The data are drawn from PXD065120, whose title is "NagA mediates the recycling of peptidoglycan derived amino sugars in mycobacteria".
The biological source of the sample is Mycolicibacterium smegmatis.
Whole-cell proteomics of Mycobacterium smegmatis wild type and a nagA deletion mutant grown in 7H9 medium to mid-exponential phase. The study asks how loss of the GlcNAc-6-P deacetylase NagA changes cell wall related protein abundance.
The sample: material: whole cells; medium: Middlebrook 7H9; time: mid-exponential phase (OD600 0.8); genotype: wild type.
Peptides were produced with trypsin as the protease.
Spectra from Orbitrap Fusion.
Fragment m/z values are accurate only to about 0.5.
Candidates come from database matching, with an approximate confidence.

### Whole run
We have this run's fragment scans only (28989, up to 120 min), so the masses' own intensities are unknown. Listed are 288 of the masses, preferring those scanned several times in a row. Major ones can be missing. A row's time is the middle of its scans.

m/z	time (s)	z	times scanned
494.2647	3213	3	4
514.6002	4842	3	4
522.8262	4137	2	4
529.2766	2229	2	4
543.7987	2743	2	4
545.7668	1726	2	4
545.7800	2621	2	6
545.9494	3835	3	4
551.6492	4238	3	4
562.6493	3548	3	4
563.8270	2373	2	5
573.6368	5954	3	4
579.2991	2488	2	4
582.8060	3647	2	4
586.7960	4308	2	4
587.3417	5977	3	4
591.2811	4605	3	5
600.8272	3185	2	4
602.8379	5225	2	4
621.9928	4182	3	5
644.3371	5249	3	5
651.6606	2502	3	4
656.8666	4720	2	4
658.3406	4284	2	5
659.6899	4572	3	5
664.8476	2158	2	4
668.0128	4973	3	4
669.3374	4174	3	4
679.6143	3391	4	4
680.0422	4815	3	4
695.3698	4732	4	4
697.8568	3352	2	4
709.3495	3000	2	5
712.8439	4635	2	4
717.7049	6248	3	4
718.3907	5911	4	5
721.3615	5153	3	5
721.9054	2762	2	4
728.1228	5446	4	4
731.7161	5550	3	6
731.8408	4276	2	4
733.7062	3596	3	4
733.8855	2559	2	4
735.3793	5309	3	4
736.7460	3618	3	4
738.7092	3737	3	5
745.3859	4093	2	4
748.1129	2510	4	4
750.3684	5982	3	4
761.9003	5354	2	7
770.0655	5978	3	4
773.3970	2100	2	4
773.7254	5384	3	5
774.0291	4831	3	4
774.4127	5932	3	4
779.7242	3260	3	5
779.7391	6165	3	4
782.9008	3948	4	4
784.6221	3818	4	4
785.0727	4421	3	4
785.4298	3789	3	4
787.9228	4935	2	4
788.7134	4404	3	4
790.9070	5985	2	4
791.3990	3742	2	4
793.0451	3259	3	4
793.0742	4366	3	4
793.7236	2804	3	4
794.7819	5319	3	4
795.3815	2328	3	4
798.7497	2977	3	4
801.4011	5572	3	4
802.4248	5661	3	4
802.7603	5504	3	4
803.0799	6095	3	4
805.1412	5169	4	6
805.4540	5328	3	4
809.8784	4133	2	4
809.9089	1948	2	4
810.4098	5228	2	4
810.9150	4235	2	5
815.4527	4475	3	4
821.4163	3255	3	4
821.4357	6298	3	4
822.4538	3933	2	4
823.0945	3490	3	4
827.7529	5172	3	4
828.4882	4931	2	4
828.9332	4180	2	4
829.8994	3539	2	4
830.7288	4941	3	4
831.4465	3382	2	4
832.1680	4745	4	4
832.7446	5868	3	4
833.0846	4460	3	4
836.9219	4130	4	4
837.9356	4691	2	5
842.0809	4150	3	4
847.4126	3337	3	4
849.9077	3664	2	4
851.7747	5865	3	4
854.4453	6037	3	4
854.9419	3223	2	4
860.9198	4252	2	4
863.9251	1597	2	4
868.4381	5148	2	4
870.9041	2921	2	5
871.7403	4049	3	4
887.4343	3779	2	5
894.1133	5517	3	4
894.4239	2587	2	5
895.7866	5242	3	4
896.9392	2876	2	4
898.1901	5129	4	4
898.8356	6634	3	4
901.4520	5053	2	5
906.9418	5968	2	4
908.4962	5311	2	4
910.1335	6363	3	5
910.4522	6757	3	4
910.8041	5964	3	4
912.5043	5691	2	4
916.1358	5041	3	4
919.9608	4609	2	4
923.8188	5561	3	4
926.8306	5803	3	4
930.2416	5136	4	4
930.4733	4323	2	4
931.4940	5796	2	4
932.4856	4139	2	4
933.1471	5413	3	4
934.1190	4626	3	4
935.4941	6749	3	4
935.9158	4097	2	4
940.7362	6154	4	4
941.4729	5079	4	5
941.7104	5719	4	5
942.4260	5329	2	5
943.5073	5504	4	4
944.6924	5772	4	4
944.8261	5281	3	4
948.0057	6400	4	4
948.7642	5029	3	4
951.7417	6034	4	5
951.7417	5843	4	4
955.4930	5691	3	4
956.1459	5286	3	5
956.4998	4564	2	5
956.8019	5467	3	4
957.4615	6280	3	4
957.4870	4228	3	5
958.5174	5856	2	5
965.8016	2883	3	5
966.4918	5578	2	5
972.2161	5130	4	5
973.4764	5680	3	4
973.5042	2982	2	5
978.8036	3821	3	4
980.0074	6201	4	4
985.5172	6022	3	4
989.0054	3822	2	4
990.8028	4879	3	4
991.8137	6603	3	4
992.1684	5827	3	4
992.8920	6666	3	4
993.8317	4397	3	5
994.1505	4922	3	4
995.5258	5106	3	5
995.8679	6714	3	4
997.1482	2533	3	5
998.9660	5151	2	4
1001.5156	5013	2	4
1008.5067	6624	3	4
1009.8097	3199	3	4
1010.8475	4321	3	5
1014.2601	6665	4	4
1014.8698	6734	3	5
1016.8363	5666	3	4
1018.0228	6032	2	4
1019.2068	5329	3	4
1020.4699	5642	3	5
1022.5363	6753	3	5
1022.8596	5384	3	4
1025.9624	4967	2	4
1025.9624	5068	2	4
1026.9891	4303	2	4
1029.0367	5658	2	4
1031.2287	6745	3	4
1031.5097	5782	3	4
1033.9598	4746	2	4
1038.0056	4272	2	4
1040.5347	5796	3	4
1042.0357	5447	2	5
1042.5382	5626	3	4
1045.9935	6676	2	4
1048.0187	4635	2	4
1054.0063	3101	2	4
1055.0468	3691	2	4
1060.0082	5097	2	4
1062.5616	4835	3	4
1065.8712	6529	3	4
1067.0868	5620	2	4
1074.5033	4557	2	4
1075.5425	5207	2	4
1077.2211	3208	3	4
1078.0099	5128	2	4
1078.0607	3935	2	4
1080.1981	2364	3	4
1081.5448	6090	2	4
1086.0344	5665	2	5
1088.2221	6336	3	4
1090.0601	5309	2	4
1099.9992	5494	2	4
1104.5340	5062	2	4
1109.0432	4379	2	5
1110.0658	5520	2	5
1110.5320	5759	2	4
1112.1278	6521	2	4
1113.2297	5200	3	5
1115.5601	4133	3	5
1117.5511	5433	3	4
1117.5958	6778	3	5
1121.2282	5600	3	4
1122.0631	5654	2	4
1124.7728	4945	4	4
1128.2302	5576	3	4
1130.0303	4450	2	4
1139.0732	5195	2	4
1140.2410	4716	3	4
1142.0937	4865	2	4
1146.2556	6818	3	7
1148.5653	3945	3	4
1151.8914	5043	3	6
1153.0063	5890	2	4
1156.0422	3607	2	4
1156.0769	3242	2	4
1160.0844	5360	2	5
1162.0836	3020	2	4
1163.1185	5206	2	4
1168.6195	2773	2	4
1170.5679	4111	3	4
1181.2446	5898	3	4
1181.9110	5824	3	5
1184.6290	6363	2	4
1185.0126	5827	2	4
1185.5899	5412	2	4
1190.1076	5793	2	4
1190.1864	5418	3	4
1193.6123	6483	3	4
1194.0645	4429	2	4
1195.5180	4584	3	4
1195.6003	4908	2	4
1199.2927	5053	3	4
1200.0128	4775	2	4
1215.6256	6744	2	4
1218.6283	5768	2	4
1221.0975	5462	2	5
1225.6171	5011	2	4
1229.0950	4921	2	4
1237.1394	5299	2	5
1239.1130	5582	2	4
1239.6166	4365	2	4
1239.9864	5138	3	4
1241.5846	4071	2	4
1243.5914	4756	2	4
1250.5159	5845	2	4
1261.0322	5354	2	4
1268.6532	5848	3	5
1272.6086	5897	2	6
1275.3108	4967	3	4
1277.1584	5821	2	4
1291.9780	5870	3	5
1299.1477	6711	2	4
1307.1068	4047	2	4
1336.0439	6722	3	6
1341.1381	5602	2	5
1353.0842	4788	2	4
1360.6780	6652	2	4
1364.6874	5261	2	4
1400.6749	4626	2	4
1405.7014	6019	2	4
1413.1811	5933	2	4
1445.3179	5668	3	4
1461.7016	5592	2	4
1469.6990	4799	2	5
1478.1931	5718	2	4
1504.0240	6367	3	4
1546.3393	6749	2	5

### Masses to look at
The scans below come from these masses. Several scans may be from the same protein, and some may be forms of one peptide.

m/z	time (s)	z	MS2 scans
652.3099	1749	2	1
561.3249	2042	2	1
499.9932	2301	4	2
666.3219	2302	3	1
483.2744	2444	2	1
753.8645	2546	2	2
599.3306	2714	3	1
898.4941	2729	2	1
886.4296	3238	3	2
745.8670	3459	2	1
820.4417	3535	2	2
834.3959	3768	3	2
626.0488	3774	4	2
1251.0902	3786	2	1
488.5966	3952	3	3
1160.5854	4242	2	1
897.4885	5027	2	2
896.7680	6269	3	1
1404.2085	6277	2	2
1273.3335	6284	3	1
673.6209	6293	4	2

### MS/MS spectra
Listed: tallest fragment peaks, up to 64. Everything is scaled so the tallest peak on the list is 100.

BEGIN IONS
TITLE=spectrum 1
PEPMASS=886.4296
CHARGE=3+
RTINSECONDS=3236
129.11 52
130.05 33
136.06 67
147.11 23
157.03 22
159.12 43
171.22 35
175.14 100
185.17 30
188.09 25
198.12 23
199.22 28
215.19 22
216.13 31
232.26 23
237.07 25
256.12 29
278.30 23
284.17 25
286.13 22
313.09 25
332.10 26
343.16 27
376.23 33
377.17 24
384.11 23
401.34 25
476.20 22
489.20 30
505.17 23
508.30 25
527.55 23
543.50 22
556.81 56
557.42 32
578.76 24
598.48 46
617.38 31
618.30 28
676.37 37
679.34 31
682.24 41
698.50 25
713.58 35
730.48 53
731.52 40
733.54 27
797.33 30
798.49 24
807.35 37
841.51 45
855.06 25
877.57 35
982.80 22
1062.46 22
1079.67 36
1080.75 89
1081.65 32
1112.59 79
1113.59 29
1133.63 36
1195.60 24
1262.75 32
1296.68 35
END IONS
Matched peaks:
175.14 y1
679.34 y5
807.35 y6
508.30 y8^2
1112.59 y9
698.50 y11^2
256.12 b2
185.17 b3^2
598.48 b5
713.58 b6
841.51 b8
1133.63 b10
1262.75 b11
129.11 a1
136.06 immonium Y
159.12 immonium W
1113.59 y9 isotope
Ranking:
#1 RVLNDDGAYEEPWPAHKELFDR [near certain, 99%]
Source protein: Enoyl-CoA hydratase (MSMEG_5639, A0R3Y5)

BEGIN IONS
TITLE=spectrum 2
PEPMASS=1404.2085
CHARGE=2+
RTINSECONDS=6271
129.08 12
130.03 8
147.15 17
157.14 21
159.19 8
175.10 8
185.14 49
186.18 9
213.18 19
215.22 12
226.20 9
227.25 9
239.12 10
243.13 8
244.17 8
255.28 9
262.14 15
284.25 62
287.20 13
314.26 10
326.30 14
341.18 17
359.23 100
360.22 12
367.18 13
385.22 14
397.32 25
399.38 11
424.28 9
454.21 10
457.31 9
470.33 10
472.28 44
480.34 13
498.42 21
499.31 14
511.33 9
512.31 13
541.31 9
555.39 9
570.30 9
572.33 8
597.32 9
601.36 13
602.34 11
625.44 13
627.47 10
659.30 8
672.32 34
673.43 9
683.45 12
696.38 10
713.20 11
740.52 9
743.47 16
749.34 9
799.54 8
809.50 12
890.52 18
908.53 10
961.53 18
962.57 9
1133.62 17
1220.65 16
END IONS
Matched peaks:
147.15 y1
262.14 y2
359.23 y3
472.28 y4
601.36 y5
672.32 y6
743.47 y7
890.52 y8
961.53 y9
1133.62 y11
1220.65 y12
185.14 b2
284.25 b3
397.32 b4
498.42 b5
555.39 b6
683.45 b7
740.52 b8
129.08 y1-H2O
244.17 y2-H2O
341.18 y3-H2O
480.34 b5-H2O
809.50 b9-H2O
908.53 b10-H2O
157.14 a2
470.33 a5
799.54 a9
360.22 y3 isotope
673.43 y6 isotope
962.57 y9 isotope
Ranking:
#1 AIVLTGQGSVFSAGADLSGDAFAAELPDK [near certain, 99%]
Source protein: Enoyl-CoA hydratase (MSMEG_5639, A0R3Y5)

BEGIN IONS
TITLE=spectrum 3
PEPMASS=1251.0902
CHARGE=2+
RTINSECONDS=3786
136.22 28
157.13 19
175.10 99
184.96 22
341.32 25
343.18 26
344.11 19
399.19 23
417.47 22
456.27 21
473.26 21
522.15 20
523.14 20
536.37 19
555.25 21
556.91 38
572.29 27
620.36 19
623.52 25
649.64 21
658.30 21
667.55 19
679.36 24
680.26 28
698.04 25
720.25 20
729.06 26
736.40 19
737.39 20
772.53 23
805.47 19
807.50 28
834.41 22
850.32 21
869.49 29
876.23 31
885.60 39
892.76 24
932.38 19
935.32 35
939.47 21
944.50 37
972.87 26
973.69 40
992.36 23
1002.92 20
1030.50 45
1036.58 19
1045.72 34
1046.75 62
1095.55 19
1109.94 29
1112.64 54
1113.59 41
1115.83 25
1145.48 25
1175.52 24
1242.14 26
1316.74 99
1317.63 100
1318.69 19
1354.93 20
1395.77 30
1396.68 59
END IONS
Compared with scan 1, this peptide measures about 156.10 Da lighter. The peaks in common include scan 1's y1, y5, y6 and y9.
Matched peaks:
175.10 y1
679.36 y5
807.50 y6
944.50 y7
1112.64 y9
1395.77 y11
1030.50 y17^2
157.13 y1-H2O
1095.55 y9-NH3
1175.52 a11
1242.14 parent-H2O^2
136.22 immonium Y
1113.59 y9 isotope
Ranking:
#1 VLNDDGAYEEPWPAHKELFDR [near certain, 99%]
Source protein: Enoyl-CoA hydratase (MSMEG_5639, A0R3Y5)

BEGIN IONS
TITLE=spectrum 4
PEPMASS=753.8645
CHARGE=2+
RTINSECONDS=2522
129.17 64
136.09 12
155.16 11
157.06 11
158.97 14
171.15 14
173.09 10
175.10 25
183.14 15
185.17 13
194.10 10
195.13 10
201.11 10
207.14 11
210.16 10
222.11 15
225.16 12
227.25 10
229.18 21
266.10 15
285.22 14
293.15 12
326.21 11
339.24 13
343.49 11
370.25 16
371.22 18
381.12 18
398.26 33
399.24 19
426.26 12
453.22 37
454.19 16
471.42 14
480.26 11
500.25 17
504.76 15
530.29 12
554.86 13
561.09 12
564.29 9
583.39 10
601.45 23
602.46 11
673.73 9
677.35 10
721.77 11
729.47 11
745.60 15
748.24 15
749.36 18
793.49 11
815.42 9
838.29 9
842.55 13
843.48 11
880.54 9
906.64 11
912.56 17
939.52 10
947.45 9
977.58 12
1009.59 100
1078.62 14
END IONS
Matched peaks:
175.10 y1
564.29 y5
793.49 y7
906.64 y8
977.58 y9
1078.62 y10
229.18 b2
530.29 b5
601.45 b6
842.55 b8
583.39 b6-H2O
201.11 a2
602.46 b6 isotope
Ranking:
#1 LDAETALQTGM[+15.9949]ANR [near certain, 99%]
Source protein: Enoyl-CoA hydratase (MSMEG_5639, A0R3Y5)

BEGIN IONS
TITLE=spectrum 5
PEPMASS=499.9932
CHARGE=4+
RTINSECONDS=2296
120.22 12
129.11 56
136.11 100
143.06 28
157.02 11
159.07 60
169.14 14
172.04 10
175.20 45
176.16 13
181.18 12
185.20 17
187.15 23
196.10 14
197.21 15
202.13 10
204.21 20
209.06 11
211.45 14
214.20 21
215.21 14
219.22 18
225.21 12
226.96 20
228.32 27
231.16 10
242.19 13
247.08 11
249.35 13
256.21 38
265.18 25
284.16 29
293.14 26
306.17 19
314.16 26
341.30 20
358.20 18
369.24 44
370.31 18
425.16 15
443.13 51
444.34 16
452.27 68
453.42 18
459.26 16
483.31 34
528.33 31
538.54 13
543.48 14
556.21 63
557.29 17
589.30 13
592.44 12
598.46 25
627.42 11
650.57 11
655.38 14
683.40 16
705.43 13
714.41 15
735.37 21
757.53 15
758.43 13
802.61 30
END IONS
Compared with scan 1, the neutral mass is about 660.32 Da lighter. Recurring here: scan 1's b2 and b3^2. Moved by the same mass: that scan's y9 to 452.27 (y4 here).
Matched peaks:
284.16 y2
452.27 y4
735.37 y6
256.21 b2
369.24 b3
185.20 b3^2
483.31 b4
242.19 b4^2
341.30 a3
129.11 a1 or y1-H2O
136.11 immonium Y
159.07 immonium W
453.42 y4 isotope
Ranking:
#1 RVLNDDGAYEEPWPAHK [very likely, 90%]
Source protein: Enoyl-CoA hydratase (MSMEG_5639, A0R3Y5)

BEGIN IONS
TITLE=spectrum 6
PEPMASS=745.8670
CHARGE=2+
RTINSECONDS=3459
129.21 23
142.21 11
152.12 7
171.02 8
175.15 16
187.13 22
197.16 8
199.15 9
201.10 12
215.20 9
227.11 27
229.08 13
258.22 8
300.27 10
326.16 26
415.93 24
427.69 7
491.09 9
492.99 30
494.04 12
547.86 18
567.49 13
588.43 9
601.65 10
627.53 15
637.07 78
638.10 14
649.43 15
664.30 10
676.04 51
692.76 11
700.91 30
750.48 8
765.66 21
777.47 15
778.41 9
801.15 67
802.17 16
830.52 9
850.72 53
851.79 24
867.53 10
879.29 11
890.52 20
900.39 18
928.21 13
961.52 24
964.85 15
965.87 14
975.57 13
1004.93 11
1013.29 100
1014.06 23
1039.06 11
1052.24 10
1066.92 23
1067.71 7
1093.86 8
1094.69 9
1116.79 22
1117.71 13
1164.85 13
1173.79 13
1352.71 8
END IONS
Against scan 4, this peptide measures about 16.00 Da lighter. Recurring here: scan 4's b2 and y1. Moved by the same mass: scan 4's y7 to 777.47, y8 to 890.52, y9 to 961.52.
Matched peaks:
175.15 y1
649.43 y6
777.47 y7
890.52 y8
961.52 y9
229.08 b2
300.27 b3
201.10 a2
778.41 y7 isotope
Ranking:
#1 LDAETALQTGMANR [very likely, 90%]
Source protein: Enoyl-CoA hydratase (MSMEG_5639, A0R3Y5)

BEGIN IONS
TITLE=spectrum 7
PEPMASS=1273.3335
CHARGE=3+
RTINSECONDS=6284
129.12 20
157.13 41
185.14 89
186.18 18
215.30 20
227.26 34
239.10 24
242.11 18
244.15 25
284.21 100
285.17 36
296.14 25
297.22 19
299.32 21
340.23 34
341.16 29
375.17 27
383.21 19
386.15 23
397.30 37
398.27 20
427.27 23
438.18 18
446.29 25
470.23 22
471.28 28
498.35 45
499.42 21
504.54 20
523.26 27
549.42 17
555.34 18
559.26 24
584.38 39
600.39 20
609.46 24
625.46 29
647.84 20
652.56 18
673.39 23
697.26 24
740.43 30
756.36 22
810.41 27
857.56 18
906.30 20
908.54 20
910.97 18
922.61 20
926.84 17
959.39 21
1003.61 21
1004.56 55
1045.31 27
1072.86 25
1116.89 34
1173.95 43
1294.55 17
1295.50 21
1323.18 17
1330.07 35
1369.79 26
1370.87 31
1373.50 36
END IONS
Relative to scan 2, this peptide measures about 1010.58 Da heavier. The peaks in common include scan 2's b2, b3, b4, b5, b6 and b8. Shifted by that mass: scan 2's y3 to 1369.79 (y13 here).
Matched peaks:
375.17 y3
446.29 y4
559.26 y5
673.39 y6
857.56 y8
1369.79 y13
1072.86 y21^2
1294.55 y26^2
1330.07 y27^2
1373.50 y28^2
185.14 b2
284.21 b3
397.30 b4
498.35 b5
555.34 b6
740.43 b8
129.12 y1-H2O
244.15 y2-H2O
810.41 b9-NH3
908.54 b10-H2O
157.13 a2
Ranking:
#1 AIVLTGQGSVFSAGADLSGDAFAAELPDKATALNLAIDK [very likely, 90%]
Source protein: Enoyl-CoA hydratase (MSMEG_5639, A0R3Y5)

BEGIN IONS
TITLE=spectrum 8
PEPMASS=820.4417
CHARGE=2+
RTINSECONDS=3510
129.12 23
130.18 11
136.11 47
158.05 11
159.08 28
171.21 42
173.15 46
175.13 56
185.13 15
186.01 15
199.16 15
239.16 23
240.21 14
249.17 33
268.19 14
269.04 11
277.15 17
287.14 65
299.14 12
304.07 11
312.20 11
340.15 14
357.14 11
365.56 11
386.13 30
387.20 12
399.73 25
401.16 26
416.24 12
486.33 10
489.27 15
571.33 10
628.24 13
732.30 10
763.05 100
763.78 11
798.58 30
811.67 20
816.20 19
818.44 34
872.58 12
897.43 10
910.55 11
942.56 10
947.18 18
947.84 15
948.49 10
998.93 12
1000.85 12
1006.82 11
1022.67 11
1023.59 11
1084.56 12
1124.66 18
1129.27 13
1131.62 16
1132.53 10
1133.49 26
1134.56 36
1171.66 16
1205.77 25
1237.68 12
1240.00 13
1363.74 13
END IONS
Matched peaks:
175.13 y1
304.07 y2
401.16 y3
798.58 y6
571.33 y9^2
763.05 y13^2
173.15 b2
287.14 b3
386.13 b4
158.05 y1-NH3
910.55 y7-NH3
1022.67 y8-H2O
1124.66 y9-NH3
1237.68 y10-NH3
811.67 parent-H2O^2
Ranking:
#1 DGNVLTLELQRPER [near certain, 99%]
Source protein: Enoyl-CoA hydratase (MSMEG_5639, A0R3Y5)

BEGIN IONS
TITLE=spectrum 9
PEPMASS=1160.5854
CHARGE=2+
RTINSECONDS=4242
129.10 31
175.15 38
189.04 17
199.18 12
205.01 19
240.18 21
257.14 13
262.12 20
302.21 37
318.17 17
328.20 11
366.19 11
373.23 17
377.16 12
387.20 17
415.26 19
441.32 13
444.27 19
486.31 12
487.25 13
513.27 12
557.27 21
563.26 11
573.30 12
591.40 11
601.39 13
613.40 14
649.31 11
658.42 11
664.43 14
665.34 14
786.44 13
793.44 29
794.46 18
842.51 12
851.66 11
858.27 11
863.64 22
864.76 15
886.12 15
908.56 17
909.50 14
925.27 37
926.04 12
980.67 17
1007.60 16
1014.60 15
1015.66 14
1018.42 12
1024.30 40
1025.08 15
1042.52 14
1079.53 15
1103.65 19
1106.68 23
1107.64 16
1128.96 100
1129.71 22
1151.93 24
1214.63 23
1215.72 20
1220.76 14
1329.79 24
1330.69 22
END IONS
Against scan 4, this peptide measures about 813.44 Da heavier. The peaks in common include that scan's y1 and y7. Shifted by that mass: scan 4's b2 to 1042.52 (b10 here).
Matched peaks:
175.15 y1
665.34 y6
793.44 y7
189.04 b2
302.21 b3
415.26 b4
486.31 b5
557.27 b6
1042.52 b10
387.20 a4
658.42 a7
786.44 a8
1014.60 a10
1214.63 a12
794.46 y7 isotope
Ranking:
#1 GMLLAAEKLDAETALQTGM[+15.9949]ANR [very likely, 90%]
Source protein: Enoyl-CoA hydratase (MSMEG_5639, A0R3Y5)

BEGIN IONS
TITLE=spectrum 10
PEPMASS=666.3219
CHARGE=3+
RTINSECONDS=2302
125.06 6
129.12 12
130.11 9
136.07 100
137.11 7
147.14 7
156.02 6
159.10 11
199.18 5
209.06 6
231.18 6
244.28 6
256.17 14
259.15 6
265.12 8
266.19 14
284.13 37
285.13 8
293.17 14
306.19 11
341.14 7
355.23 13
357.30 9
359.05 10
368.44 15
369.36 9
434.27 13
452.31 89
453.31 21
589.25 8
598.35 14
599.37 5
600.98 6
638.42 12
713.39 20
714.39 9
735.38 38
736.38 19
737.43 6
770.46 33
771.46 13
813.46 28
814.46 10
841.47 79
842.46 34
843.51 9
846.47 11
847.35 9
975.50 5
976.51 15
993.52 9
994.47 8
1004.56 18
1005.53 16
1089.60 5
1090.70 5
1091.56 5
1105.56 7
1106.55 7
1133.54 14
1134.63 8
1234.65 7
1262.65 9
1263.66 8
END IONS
The same neutral mass as scan 5, in a different charge state and at about the same time. Recurring here: that scan's b2, y2, y4 and y6.
Matched peaks:
147.14 y1
284.13 y2
355.23 y3
452.31 y4
638.42 y5
735.38 y6
368.44 y6^2
993.52 y8
256.17 b2
598.35 b5
713.39 b6
357.30 b6^2
770.46 b7
841.47 b8
1004.56 b9
1133.54 b10
1262.65 b11
266.19 y2-H2O
434.27 y4-H2O
846.47 y7-H2O
975.50 y8-H2O
129.12 a1 or y1-H2O
976.51 y8-NH3 or a9
136.07 immonium Y
159.10 immonium W
453.31 y4 isotope
599.37 b5 isotope
714.39 b6 isotope
736.38 y6 isotope
771.46 b7 isotope
842.46 b8 isotope
1134.63 b10 isotope
1263.66 b11 isotope
Ranking:
#1 RVLNDDGAYEEPWPAHK [near certain, 99%]
Source protein: Enoyl-CoA hydratase (MSMEG_5639, A0R3Y5)

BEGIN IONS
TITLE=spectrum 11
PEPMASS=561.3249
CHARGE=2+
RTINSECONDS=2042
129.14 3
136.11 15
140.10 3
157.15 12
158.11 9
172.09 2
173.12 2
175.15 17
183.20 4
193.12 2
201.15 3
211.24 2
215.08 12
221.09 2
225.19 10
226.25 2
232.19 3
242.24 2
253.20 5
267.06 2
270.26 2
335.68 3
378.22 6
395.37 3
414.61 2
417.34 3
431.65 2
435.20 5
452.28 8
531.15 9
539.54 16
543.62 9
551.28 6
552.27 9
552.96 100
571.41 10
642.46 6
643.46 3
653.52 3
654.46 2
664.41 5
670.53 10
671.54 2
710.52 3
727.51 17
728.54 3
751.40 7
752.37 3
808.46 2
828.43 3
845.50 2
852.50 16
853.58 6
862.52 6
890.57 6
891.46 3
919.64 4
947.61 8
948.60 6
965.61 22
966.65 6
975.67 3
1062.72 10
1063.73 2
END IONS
Matched peaks:
175.15 y1
232.19 y2
395.37 y3
452.28 y4
551.28 y5
664.41 y6
751.40 y7
852.50 y8
965.61 y9
270.26 b2
571.41 b5
670.53 b6
727.51 b7
890.57 b8
157.15 y1-H2O
215.08 y2-NH3
378.22 y3-NH3
435.20 y4-NH3
253.20 b2-NH3
653.52 b6-NH3
710.52 b7-NH3
129.14 a1
242.24 a2
642.46 a6
862.52 a8
919.64 a9
552.27 parent-H2O^2
136.11 immonium Y
671.54 b6 isotope
728.54 b7 isotope
752.37 y7 isotope
853.58 y8 isotope
891.46 b8 isotope
966.65 y9 isotope
Ranking:
#1 RLTSLVGYGR [near certain, 99%]
Source protein: Enoyl-CoA hydratase (MSMEG_5639, A0R3Y5)

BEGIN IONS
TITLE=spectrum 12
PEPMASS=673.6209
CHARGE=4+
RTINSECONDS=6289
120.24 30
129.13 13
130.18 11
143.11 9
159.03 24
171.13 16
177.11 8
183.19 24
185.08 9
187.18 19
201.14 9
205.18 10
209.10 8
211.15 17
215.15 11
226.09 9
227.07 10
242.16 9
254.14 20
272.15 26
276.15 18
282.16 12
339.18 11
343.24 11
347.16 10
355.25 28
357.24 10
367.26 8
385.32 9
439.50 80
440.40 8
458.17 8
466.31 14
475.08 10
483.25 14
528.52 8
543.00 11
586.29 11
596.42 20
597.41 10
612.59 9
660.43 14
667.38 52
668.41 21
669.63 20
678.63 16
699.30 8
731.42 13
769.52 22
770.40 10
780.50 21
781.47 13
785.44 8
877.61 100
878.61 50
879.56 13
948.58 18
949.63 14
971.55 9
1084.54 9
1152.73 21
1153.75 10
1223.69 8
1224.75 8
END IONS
Matched peaks:
355.25 y3
483.25 y4
242.16 y4^2
596.42 y5
667.38 y6
780.50 y7
877.61 y8
439.50 y8^2
948.58 y9
1152.73 y11
1223.69 y12
612.59 y12^2
171.13 b2
272.15 b3
385.32 b4
1084.54 b10
543.00 b10^2
678.63 b13^2
129.13 y1-H2O
201.14 y2-NH3
254.14 b3-H2O
367.26 b4-H2O
143.11 a2
357.24 a4
120.24 immonium F
159.03 immonium W
597.41 y5 isotope
668.41 y6 isotope
781.47 y7 isotope
878.61 y8 isotope
1153.75 y11 isotope
Ranking:
#1 IGTLADAQKWAAEIAGFAPLALQHAK [near certain, 99%]
Source protein: Enoyl-CoA hydratase (MSMEG_5639, A0R3Y5)

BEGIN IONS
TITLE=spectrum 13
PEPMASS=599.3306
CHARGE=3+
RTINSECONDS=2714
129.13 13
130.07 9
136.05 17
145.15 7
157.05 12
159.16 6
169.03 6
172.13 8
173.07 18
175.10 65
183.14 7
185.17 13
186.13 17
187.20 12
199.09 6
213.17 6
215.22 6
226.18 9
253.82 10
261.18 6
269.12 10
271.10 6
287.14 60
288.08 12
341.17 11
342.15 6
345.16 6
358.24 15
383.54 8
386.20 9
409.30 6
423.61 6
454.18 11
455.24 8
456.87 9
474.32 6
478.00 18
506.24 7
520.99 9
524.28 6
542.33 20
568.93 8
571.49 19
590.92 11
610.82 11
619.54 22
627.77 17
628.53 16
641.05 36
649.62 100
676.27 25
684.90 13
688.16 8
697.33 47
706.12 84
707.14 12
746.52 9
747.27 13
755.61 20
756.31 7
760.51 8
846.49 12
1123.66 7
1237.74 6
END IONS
Relative to scan 8, this peptide measures about 156.10 Da heavier. Shared peaks include that scan's b2, b3, b4 and y1. Moved by the same mass, divided by the ion's charge: scan 8's y9^2 to 649.62 (y10^2 here).
Matched peaks:
175.10 y1
478.00 y7^2
649.62 y10^2
706.12 y11^2
755.61 y12^2
173.07 b2
287.14 b3
386.20 b4
157.05 y1-H2O
746.52 y12-H2O^2
269.12 b3-H2O
145.15 a2
358.24 a4
Ranking:
#1 DGNVLTLELQRPERR [near certain, 99%]
Source protein: Enoyl-CoA hydratase (MSMEG_5639, A0R3Y5)

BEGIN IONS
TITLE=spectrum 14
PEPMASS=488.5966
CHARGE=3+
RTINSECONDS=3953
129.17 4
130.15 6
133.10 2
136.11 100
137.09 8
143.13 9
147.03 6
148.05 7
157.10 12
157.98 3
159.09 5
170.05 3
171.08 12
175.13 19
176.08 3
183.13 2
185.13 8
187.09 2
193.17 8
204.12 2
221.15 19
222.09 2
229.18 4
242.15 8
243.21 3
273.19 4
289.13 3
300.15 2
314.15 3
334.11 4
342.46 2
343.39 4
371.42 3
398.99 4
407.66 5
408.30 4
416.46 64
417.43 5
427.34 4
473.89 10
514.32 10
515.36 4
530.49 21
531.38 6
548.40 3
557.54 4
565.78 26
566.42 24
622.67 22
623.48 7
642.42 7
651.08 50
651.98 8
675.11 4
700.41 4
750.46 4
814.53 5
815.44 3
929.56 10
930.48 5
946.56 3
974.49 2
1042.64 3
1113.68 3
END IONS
Matched peaks:
175.13 y1
416.46 y6^2
946.56 y7
473.89 y7^2
530.49 y8^2
565.78 y9^2
622.67 y10^2
651.08 y11^2
221.15 b2
334.11 b3
157.10 y1-H2O
314.15 y2-NH3
514.32 y4-NH3
700.41 y5-NH3
929.56 y7-NH3
193.17 a2
136.11 immonium Y
159.09 immonium W
515.36 y4-NH3 isotope
930.48 y7-NH3 isotope
Ranking:
#1 YGLALDNWSIRR [near certain, 99%]
Source protein: Enoyl-CoA hydratase (MSMEG_5639, A0R3Y5)

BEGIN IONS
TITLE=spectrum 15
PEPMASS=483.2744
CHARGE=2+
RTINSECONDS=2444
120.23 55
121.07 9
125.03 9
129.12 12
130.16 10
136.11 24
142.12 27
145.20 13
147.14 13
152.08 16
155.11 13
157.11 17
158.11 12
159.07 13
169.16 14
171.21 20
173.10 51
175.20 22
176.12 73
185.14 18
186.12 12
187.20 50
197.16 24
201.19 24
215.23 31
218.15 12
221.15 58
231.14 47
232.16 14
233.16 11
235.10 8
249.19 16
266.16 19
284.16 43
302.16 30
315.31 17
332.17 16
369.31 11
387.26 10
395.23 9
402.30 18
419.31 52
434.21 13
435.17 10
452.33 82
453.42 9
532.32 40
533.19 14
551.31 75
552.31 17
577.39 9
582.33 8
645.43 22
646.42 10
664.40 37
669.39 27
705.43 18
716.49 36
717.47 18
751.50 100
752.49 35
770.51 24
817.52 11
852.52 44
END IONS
Against scan 11, this peptide measures about 156.10 Da lighter. Shared peaks include scan 11's y1, y2, y3, y4, y5, y6, y7 and y8.
Matched peaks:
175.20 y1
232.16 y2
395.23 y3
452.33 y4
551.31 y5
664.40 y6
751.50 y7
852.52 y8
215.23 b2
302.16 b3
157.11 y1-H2O
197.16 b2-H2O
284.16 b3-H2O
716.49 b7-H2O
187.20 a2
136.11 immonium Y
453.42 y4 isotope
552.31 y5 isotope
717.47 b7-H2O isotope
752.49 y7 isotope
Ranking:
#1 LTSLVGYGR [near certain, 99%]
Source protein: Enoyl-CoA hydratase (MSMEG_5639, A0R3Y5)

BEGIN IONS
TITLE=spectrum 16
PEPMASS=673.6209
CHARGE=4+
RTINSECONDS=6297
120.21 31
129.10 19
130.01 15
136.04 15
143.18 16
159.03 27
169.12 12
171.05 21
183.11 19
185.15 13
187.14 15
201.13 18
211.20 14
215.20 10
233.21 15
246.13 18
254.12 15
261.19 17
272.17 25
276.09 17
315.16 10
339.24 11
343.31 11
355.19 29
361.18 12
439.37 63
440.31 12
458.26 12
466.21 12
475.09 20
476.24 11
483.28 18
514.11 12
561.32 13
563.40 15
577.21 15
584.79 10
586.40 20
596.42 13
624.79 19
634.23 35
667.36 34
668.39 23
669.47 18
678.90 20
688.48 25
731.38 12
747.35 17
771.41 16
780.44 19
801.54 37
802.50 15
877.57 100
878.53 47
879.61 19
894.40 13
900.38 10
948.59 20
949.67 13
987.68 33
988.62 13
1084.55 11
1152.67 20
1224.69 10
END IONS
The same precursor as scan 12 and at about the same time. Recurring here: that scan's y4, y5, y6, y7, y8, y8^2, y9 and y11.
Matched peaks:
355.19 y3
483.28 y4
596.42 y5
667.36 y6
780.44 y7
877.57 y8
439.37 y8^2
948.59 y9
1152.67 y11
171.05 b2
272.17 b3
1084.55 b10
129.10 y1-H2O
201.13 y2-NH3
466.21 y4-NH3
254.12 b3-H2O
143.18 a2
120.21 immonium F
159.03 immonium W
878.53 y8 isotope
949.67 y9 isotope
Ranking:
#1 IGTLADAQKWAAEIAGFAPLALQHAK [very likely, 90%]
Source protein: Enoyl-CoA hydratase (MSMEG_5639, A0R3Y5)

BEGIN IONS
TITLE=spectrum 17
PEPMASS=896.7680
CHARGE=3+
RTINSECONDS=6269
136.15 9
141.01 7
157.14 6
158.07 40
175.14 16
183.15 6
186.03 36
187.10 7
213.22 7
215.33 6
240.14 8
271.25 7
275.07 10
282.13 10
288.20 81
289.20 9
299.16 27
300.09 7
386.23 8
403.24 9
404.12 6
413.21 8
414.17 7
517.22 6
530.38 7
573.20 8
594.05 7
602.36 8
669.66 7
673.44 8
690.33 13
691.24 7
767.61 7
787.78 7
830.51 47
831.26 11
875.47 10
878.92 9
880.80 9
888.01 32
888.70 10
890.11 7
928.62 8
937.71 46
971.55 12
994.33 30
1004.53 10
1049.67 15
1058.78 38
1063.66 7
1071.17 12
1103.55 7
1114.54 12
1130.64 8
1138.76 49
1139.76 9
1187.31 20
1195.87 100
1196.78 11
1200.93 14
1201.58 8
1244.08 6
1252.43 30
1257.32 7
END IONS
Matched peaks:
175.14 y1
288.20 y2
403.24 y3
690.33 y6
875.47 y8
1004.53 y9
1103.55 y10
830.51 y15^2
888.01 y16^2
937.71 y17^2
994.33 y18^2
1058.78 y19^2
1138.76 y20^2
1195.87 y21^2
1252.43 y22^2
186.03 b2
299.16 b3
413.21 b4
573.20 b5
1200.93 b22^2
157.14 y1-H2O
386.23 y3-NH3
602.36 y5-NH3
878.92 y16-H2O^2
928.62 y17-H2O^2
1049.67 y19-H2O^2
282.13 b3-NH3
158.07 a2
691.24 y6 isotope
Ranking:
#1 NALNC[+57.0215]ELVDSLREAVENAASEDIR [near certain, 99%]
Source protein: Enoyl-CoA hydratase (MSMEG_5639, A0R3Y5)

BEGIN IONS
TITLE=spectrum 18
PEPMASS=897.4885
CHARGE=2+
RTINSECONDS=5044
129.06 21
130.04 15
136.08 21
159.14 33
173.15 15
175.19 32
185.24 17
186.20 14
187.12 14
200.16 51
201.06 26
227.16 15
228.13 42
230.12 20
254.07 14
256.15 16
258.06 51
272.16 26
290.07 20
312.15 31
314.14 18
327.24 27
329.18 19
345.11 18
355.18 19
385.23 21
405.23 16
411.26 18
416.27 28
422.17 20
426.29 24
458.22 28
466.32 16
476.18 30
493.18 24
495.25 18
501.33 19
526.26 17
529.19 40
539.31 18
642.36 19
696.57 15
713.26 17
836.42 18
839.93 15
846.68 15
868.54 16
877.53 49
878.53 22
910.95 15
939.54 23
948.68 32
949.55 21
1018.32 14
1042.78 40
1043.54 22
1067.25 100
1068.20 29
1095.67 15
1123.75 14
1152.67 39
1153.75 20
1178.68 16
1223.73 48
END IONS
Against scan 12, this peptide measures about 897.49 Da lighter. Shared peaks include that scan's y3, y8, y9, y11 and y12.
Matched peaks:
355.18 y3
877.53 y8
948.68 y9
1095.67 y10
1152.67 y11
1223.73 y12
258.06 b2
329.18 b3
458.22 b4
642.36 b6
129.06 y1-H2O
200.16 y2-H2O
230.12 a2
878.53 y8 isotope
949.55 y9 isotope
1153.75 y11 isotope
Ranking:
#1 WAAEIAGFAPLALQHAK [near certain, 99%]
Source protein: Enoyl-CoA hydratase (MSMEG_5639, A0R3Y5)

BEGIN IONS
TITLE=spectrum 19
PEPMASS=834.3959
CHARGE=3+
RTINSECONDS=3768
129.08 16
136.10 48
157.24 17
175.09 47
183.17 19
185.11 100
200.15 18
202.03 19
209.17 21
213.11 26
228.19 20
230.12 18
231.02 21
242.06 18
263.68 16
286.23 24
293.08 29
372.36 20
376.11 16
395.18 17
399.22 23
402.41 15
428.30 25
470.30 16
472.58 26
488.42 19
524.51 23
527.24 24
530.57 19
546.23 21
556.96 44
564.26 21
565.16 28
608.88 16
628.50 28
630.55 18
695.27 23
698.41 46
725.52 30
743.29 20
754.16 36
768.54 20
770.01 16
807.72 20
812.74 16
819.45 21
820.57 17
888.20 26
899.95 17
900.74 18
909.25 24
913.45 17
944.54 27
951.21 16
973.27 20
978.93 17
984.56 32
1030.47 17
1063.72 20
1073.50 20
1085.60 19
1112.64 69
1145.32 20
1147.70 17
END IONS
The same neutral mass as scan 3, at another charge and at about the same time. Shared peaks include scan 3's y1, y9 and y17^2.
Matched peaks:
175.09 y1
1112.64 y9
698.41 y11^2
909.25 y14^2
973.27 y16^2
1030.47 y17^2
1145.32 y19^2
213.11 b2
695.27 b12^2
185.11 a2
556.96 y9^2 or b5
944.54 y7 or y15^2
136.10 immonium Y
Ranking:
#1 VLNDDGAYEEPWPAHKELFDR [very likely, 90%]
Source protein: Enoyl-CoA hydratase (MSMEG_5639, A0R3Y5)

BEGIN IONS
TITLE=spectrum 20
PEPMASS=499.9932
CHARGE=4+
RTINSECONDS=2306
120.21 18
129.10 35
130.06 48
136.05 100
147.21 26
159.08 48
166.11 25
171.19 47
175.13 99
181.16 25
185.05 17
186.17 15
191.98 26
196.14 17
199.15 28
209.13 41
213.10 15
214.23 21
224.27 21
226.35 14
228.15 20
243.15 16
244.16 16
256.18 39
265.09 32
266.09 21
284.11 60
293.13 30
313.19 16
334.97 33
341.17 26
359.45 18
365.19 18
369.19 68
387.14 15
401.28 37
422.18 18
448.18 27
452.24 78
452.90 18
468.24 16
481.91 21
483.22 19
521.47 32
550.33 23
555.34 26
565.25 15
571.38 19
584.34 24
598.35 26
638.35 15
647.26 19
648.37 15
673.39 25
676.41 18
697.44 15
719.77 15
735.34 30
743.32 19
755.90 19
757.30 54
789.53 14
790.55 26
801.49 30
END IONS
The same precursor as scan 5 and at about the same time. Shared peaks include scan 5's b2, b3, b4, y2, y4 and y6.
Matched peaks:
147.21 y1
284.11 y2
452.24 y4
638.35 y5
735.34 y6
256.18 b2
369.19 b3
483.22 b4
598.35 b5
228.15 a2
129.10 a1 or y1-H2O
136.05 immonium Y
159.08 immonium W
Ranking:
#1 RVLNDDGAYEEPWPAHK [near certain, 99%]
Source protein: Enoyl-CoA hydratase (MSMEG_5639, A0R3Y5)

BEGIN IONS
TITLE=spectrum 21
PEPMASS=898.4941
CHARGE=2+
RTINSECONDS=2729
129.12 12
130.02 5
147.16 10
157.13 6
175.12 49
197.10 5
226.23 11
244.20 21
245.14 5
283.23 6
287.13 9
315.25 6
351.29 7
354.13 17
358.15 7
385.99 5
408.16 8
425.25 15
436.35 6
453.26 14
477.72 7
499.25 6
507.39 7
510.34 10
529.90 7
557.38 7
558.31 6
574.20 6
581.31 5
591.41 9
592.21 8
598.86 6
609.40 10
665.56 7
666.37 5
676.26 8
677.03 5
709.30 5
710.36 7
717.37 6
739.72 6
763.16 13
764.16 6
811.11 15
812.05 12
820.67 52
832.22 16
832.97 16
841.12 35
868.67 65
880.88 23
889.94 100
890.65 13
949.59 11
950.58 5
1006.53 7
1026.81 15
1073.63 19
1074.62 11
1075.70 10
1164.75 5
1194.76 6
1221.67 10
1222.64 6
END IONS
The same neutral mass as scan 13, at another charge and at about the same time. The peaks in common include that scan's b3, b4, y1 and y7^2.
Matched peaks:
175.12 y1
557.38 y4
477.72 y7^2
598.86 y9^2
841.12 y14^2
287.13 b3
385.99 b4
499.25 b5
157.13 y1-H2O
832.22 y14-H2O^2
1221.67 b11-H2O
358.15 a4
889.94 parent-H2O^2
Ranking:
#1 DGNVLTLELQRPERR [near certain, 98%]
Source protein: Enoyl-CoA hydratase (MSMEG_5639, A0R3Y5)

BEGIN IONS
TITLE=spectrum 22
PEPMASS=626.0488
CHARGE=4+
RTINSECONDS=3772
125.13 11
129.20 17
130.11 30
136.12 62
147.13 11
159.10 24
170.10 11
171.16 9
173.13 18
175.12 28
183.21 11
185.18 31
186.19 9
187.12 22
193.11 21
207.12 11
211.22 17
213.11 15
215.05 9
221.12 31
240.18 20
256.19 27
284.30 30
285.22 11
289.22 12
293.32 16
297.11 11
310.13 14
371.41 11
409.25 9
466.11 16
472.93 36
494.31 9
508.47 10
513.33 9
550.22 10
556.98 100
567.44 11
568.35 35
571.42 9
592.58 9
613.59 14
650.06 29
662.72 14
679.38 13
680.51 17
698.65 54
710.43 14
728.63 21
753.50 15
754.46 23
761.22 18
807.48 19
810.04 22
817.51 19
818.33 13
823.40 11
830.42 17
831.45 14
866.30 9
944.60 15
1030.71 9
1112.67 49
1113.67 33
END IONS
The same neutral mass as scan 19, in a different charge state and at about the same time. The peaks in common include scan 19's b2, y1, y9, y11^2 and y17^2.
Matched peaks:
175.12 y1
550.22 y4
679.38 y5
807.48 y6
472.93 y7^2
508.47 y8^2
1112.67 y9
650.06 y10^2
698.65 y11^2
466.11 y11^3
1030.71 y17^2
213.11 b2
310.13 b3-NH3
830.42 b8-H2O
185.18 a2
556.98 y9^2 or b5
944.60 y7 or y15^2
136.12 immonium Y
159.10 immonium W
1113.67 y9 isotope
Ranking:
#1 VLNDDGAYEEPWPAHKELFDR [near certain, 99%]
Source protein: Enoyl-CoA hydratase (MSMEG_5639, A0R3Y5)

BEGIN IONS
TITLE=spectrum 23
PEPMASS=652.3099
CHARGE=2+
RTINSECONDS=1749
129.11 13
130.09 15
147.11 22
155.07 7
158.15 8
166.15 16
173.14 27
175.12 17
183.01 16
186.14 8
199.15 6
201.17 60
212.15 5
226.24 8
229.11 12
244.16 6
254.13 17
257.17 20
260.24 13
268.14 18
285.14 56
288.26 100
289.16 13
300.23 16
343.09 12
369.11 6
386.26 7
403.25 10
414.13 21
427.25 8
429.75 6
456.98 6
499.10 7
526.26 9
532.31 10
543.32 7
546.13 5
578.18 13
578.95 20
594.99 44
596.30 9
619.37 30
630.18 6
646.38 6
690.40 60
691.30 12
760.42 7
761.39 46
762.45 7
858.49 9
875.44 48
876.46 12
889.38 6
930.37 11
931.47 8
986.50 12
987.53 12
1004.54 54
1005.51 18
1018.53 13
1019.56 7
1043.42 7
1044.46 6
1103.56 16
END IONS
Against scan 17, this peptide measures about 1384.68 Da lighter. Shared peaks include scan 17's y1, y2, y3, y6, y8, y9 and y10.
Matched peaks:
175.12 y1
288.26 y2
403.25 y3
532.31 y4
619.37 y5
690.40 y6
761.39 y7
875.44 y8
1004.54 y9
1103.56 y10
201.17 b2
300.23 b3
543.32 b5
158.15 y1-NH3
386.26 y3-NH3
858.49 y8-NH3
986.50 y9-H2O
578.95 y11-H2O^2
526.26 b5-NH3
596.30 b6-H2O
173.14 a2
691.30 y6 isotope
762.45 y7 isotope
876.46 y8 isotope
1005.51 y9 isotope
Ranking:
#1 EAVENAASEDIR [near certain, 99%]
Source protein: Enoyl-CoA hydratase (MSMEG_5639, A0R3Y5)

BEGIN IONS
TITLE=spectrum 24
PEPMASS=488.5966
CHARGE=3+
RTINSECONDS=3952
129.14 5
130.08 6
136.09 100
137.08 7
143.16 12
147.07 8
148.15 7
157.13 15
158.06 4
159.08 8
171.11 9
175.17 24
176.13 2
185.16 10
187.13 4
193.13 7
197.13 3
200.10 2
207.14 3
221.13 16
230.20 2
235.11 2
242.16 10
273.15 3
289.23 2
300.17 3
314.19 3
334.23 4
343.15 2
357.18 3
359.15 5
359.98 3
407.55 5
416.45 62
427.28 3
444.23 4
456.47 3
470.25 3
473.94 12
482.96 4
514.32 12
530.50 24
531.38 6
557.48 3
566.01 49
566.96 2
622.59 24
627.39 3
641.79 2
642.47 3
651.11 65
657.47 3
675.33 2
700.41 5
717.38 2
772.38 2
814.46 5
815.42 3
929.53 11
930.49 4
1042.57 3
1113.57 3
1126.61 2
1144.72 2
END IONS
Same precursor as scan 14 and at about the same time. Recurring here: scan 14's b3, y1, y6^2, y7^2, y8^2, y9^2, y10^2 and y11^2.
Matched peaks:
175.17 y1
444.23 y3
717.38 y5
416.45 y6^2
473.94 y7^2
530.50 y8^2
566.01 y9^2
622.59 y10^2
651.11 y11^2
221.13 b2
334.23 b3
157.13 y1-H2O
314.19 y2-NH3
427.28 y3-NH3
514.32 y4-NH3
700.41 y5-NH3
929.53 y7-NH3
193.13 a2
136.09 immonium Y
159.08 immonium W
930.49 y7-NH3 isotope
Ranking:
#1 YGLALDNWSIRR [near certain, 99%]
Source protein: Enoyl-CoA hydratase (MSMEG_5639, A0R3Y5)

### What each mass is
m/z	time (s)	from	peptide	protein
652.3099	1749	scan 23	EAVENAASEDIR	Enoyl-CoA hydratase (A0R3Y5)
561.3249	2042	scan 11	RLTSLVGYGR	Enoyl-CoA hydratase (A0R3Y5)
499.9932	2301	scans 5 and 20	RVLNDDGAYEEPWPAHK	Enoyl-CoA hydratase (A0R3Y5)
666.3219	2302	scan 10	RVLNDDGAYEEPWPAHK	Enoyl-CoA hydratase (A0R3Y5)
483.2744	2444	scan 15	LTSLVGYGR	Enoyl-CoA hydratase (A0R3Y5)
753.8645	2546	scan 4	LDAETALQTGM[+15.9949]ANR	Enoyl-CoA hydratase (A0R3Y5)
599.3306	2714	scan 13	DGNVLTLELQRPERR	Enoyl-CoA hydratase (A0R3Y5)
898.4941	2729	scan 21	DGNVLTLELQRPERR	Enoyl-CoA hydratase (A0R3Y5)
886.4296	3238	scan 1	RVLNDDGAYEEPWPAHKELFDR	Enoyl-CoA hydratase (A0R3Y5)
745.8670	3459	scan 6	LDAETALQTGMANR	Enoyl-CoA hydratase (A0R3Y5)
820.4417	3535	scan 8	DGNVLTLELQRPER	Enoyl-CoA hydratase (A0R3Y5)
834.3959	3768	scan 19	VLNDDGAYEEPWPAHKELFDR	Enoyl-CoA hydratase (A0R3Y5)
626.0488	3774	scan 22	VLNDDGAYEEPWPAHKELFDR	Enoyl-CoA hydratase (A0R3Y5)
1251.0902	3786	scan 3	VLNDDGAYEEPWPAHKELFDR	Enoyl-CoA hydratase (A0R3Y5)
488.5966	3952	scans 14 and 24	YGLALDNWSIRR	Enoyl-CoA hydratase (A0R3Y5)
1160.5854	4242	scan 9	GMLLAAEKLDAETALQTGM[+15.9949]ANR	Enoyl-CoA hydratase (A0R3Y5)
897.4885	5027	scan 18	WAAEIAGFAPLALQHAK	Enoyl-CoA hydratase (A0R3Y5)
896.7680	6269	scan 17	NALNC[+57.0215]ELVDSLREAVENAASEDIR	Enoyl-CoA hydratase (A0R3Y5)
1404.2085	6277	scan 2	AIVLTGQGSVFSAGADLSGDAFAAELPDK	Enoyl-CoA hydratase (A0R3Y5)
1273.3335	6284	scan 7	AIVLTGQGSVFSAGADLSGDAFAAELPDKATALNLAIDK	Enoyl-CoA hydratase (A0R3Y5)
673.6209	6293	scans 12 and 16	IGTLADAQKWAAEIAGFAPLALQHAK	Enoyl-CoA hydratase (A0R3Y5)

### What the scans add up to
- Scans 1, 2, 3, 4, 5, 6, 7, 8, 9, 10, 11, 12, 13, 14, 15, 16, 17, 18, 19, 20, 21, 22, 23 and 24: 16 peptides of Enoyl-CoA hydratase (MSMEG_5639, A0R3Y5). These scans cover residues 7-84, 126-146 and 149-218 of its 243 residues.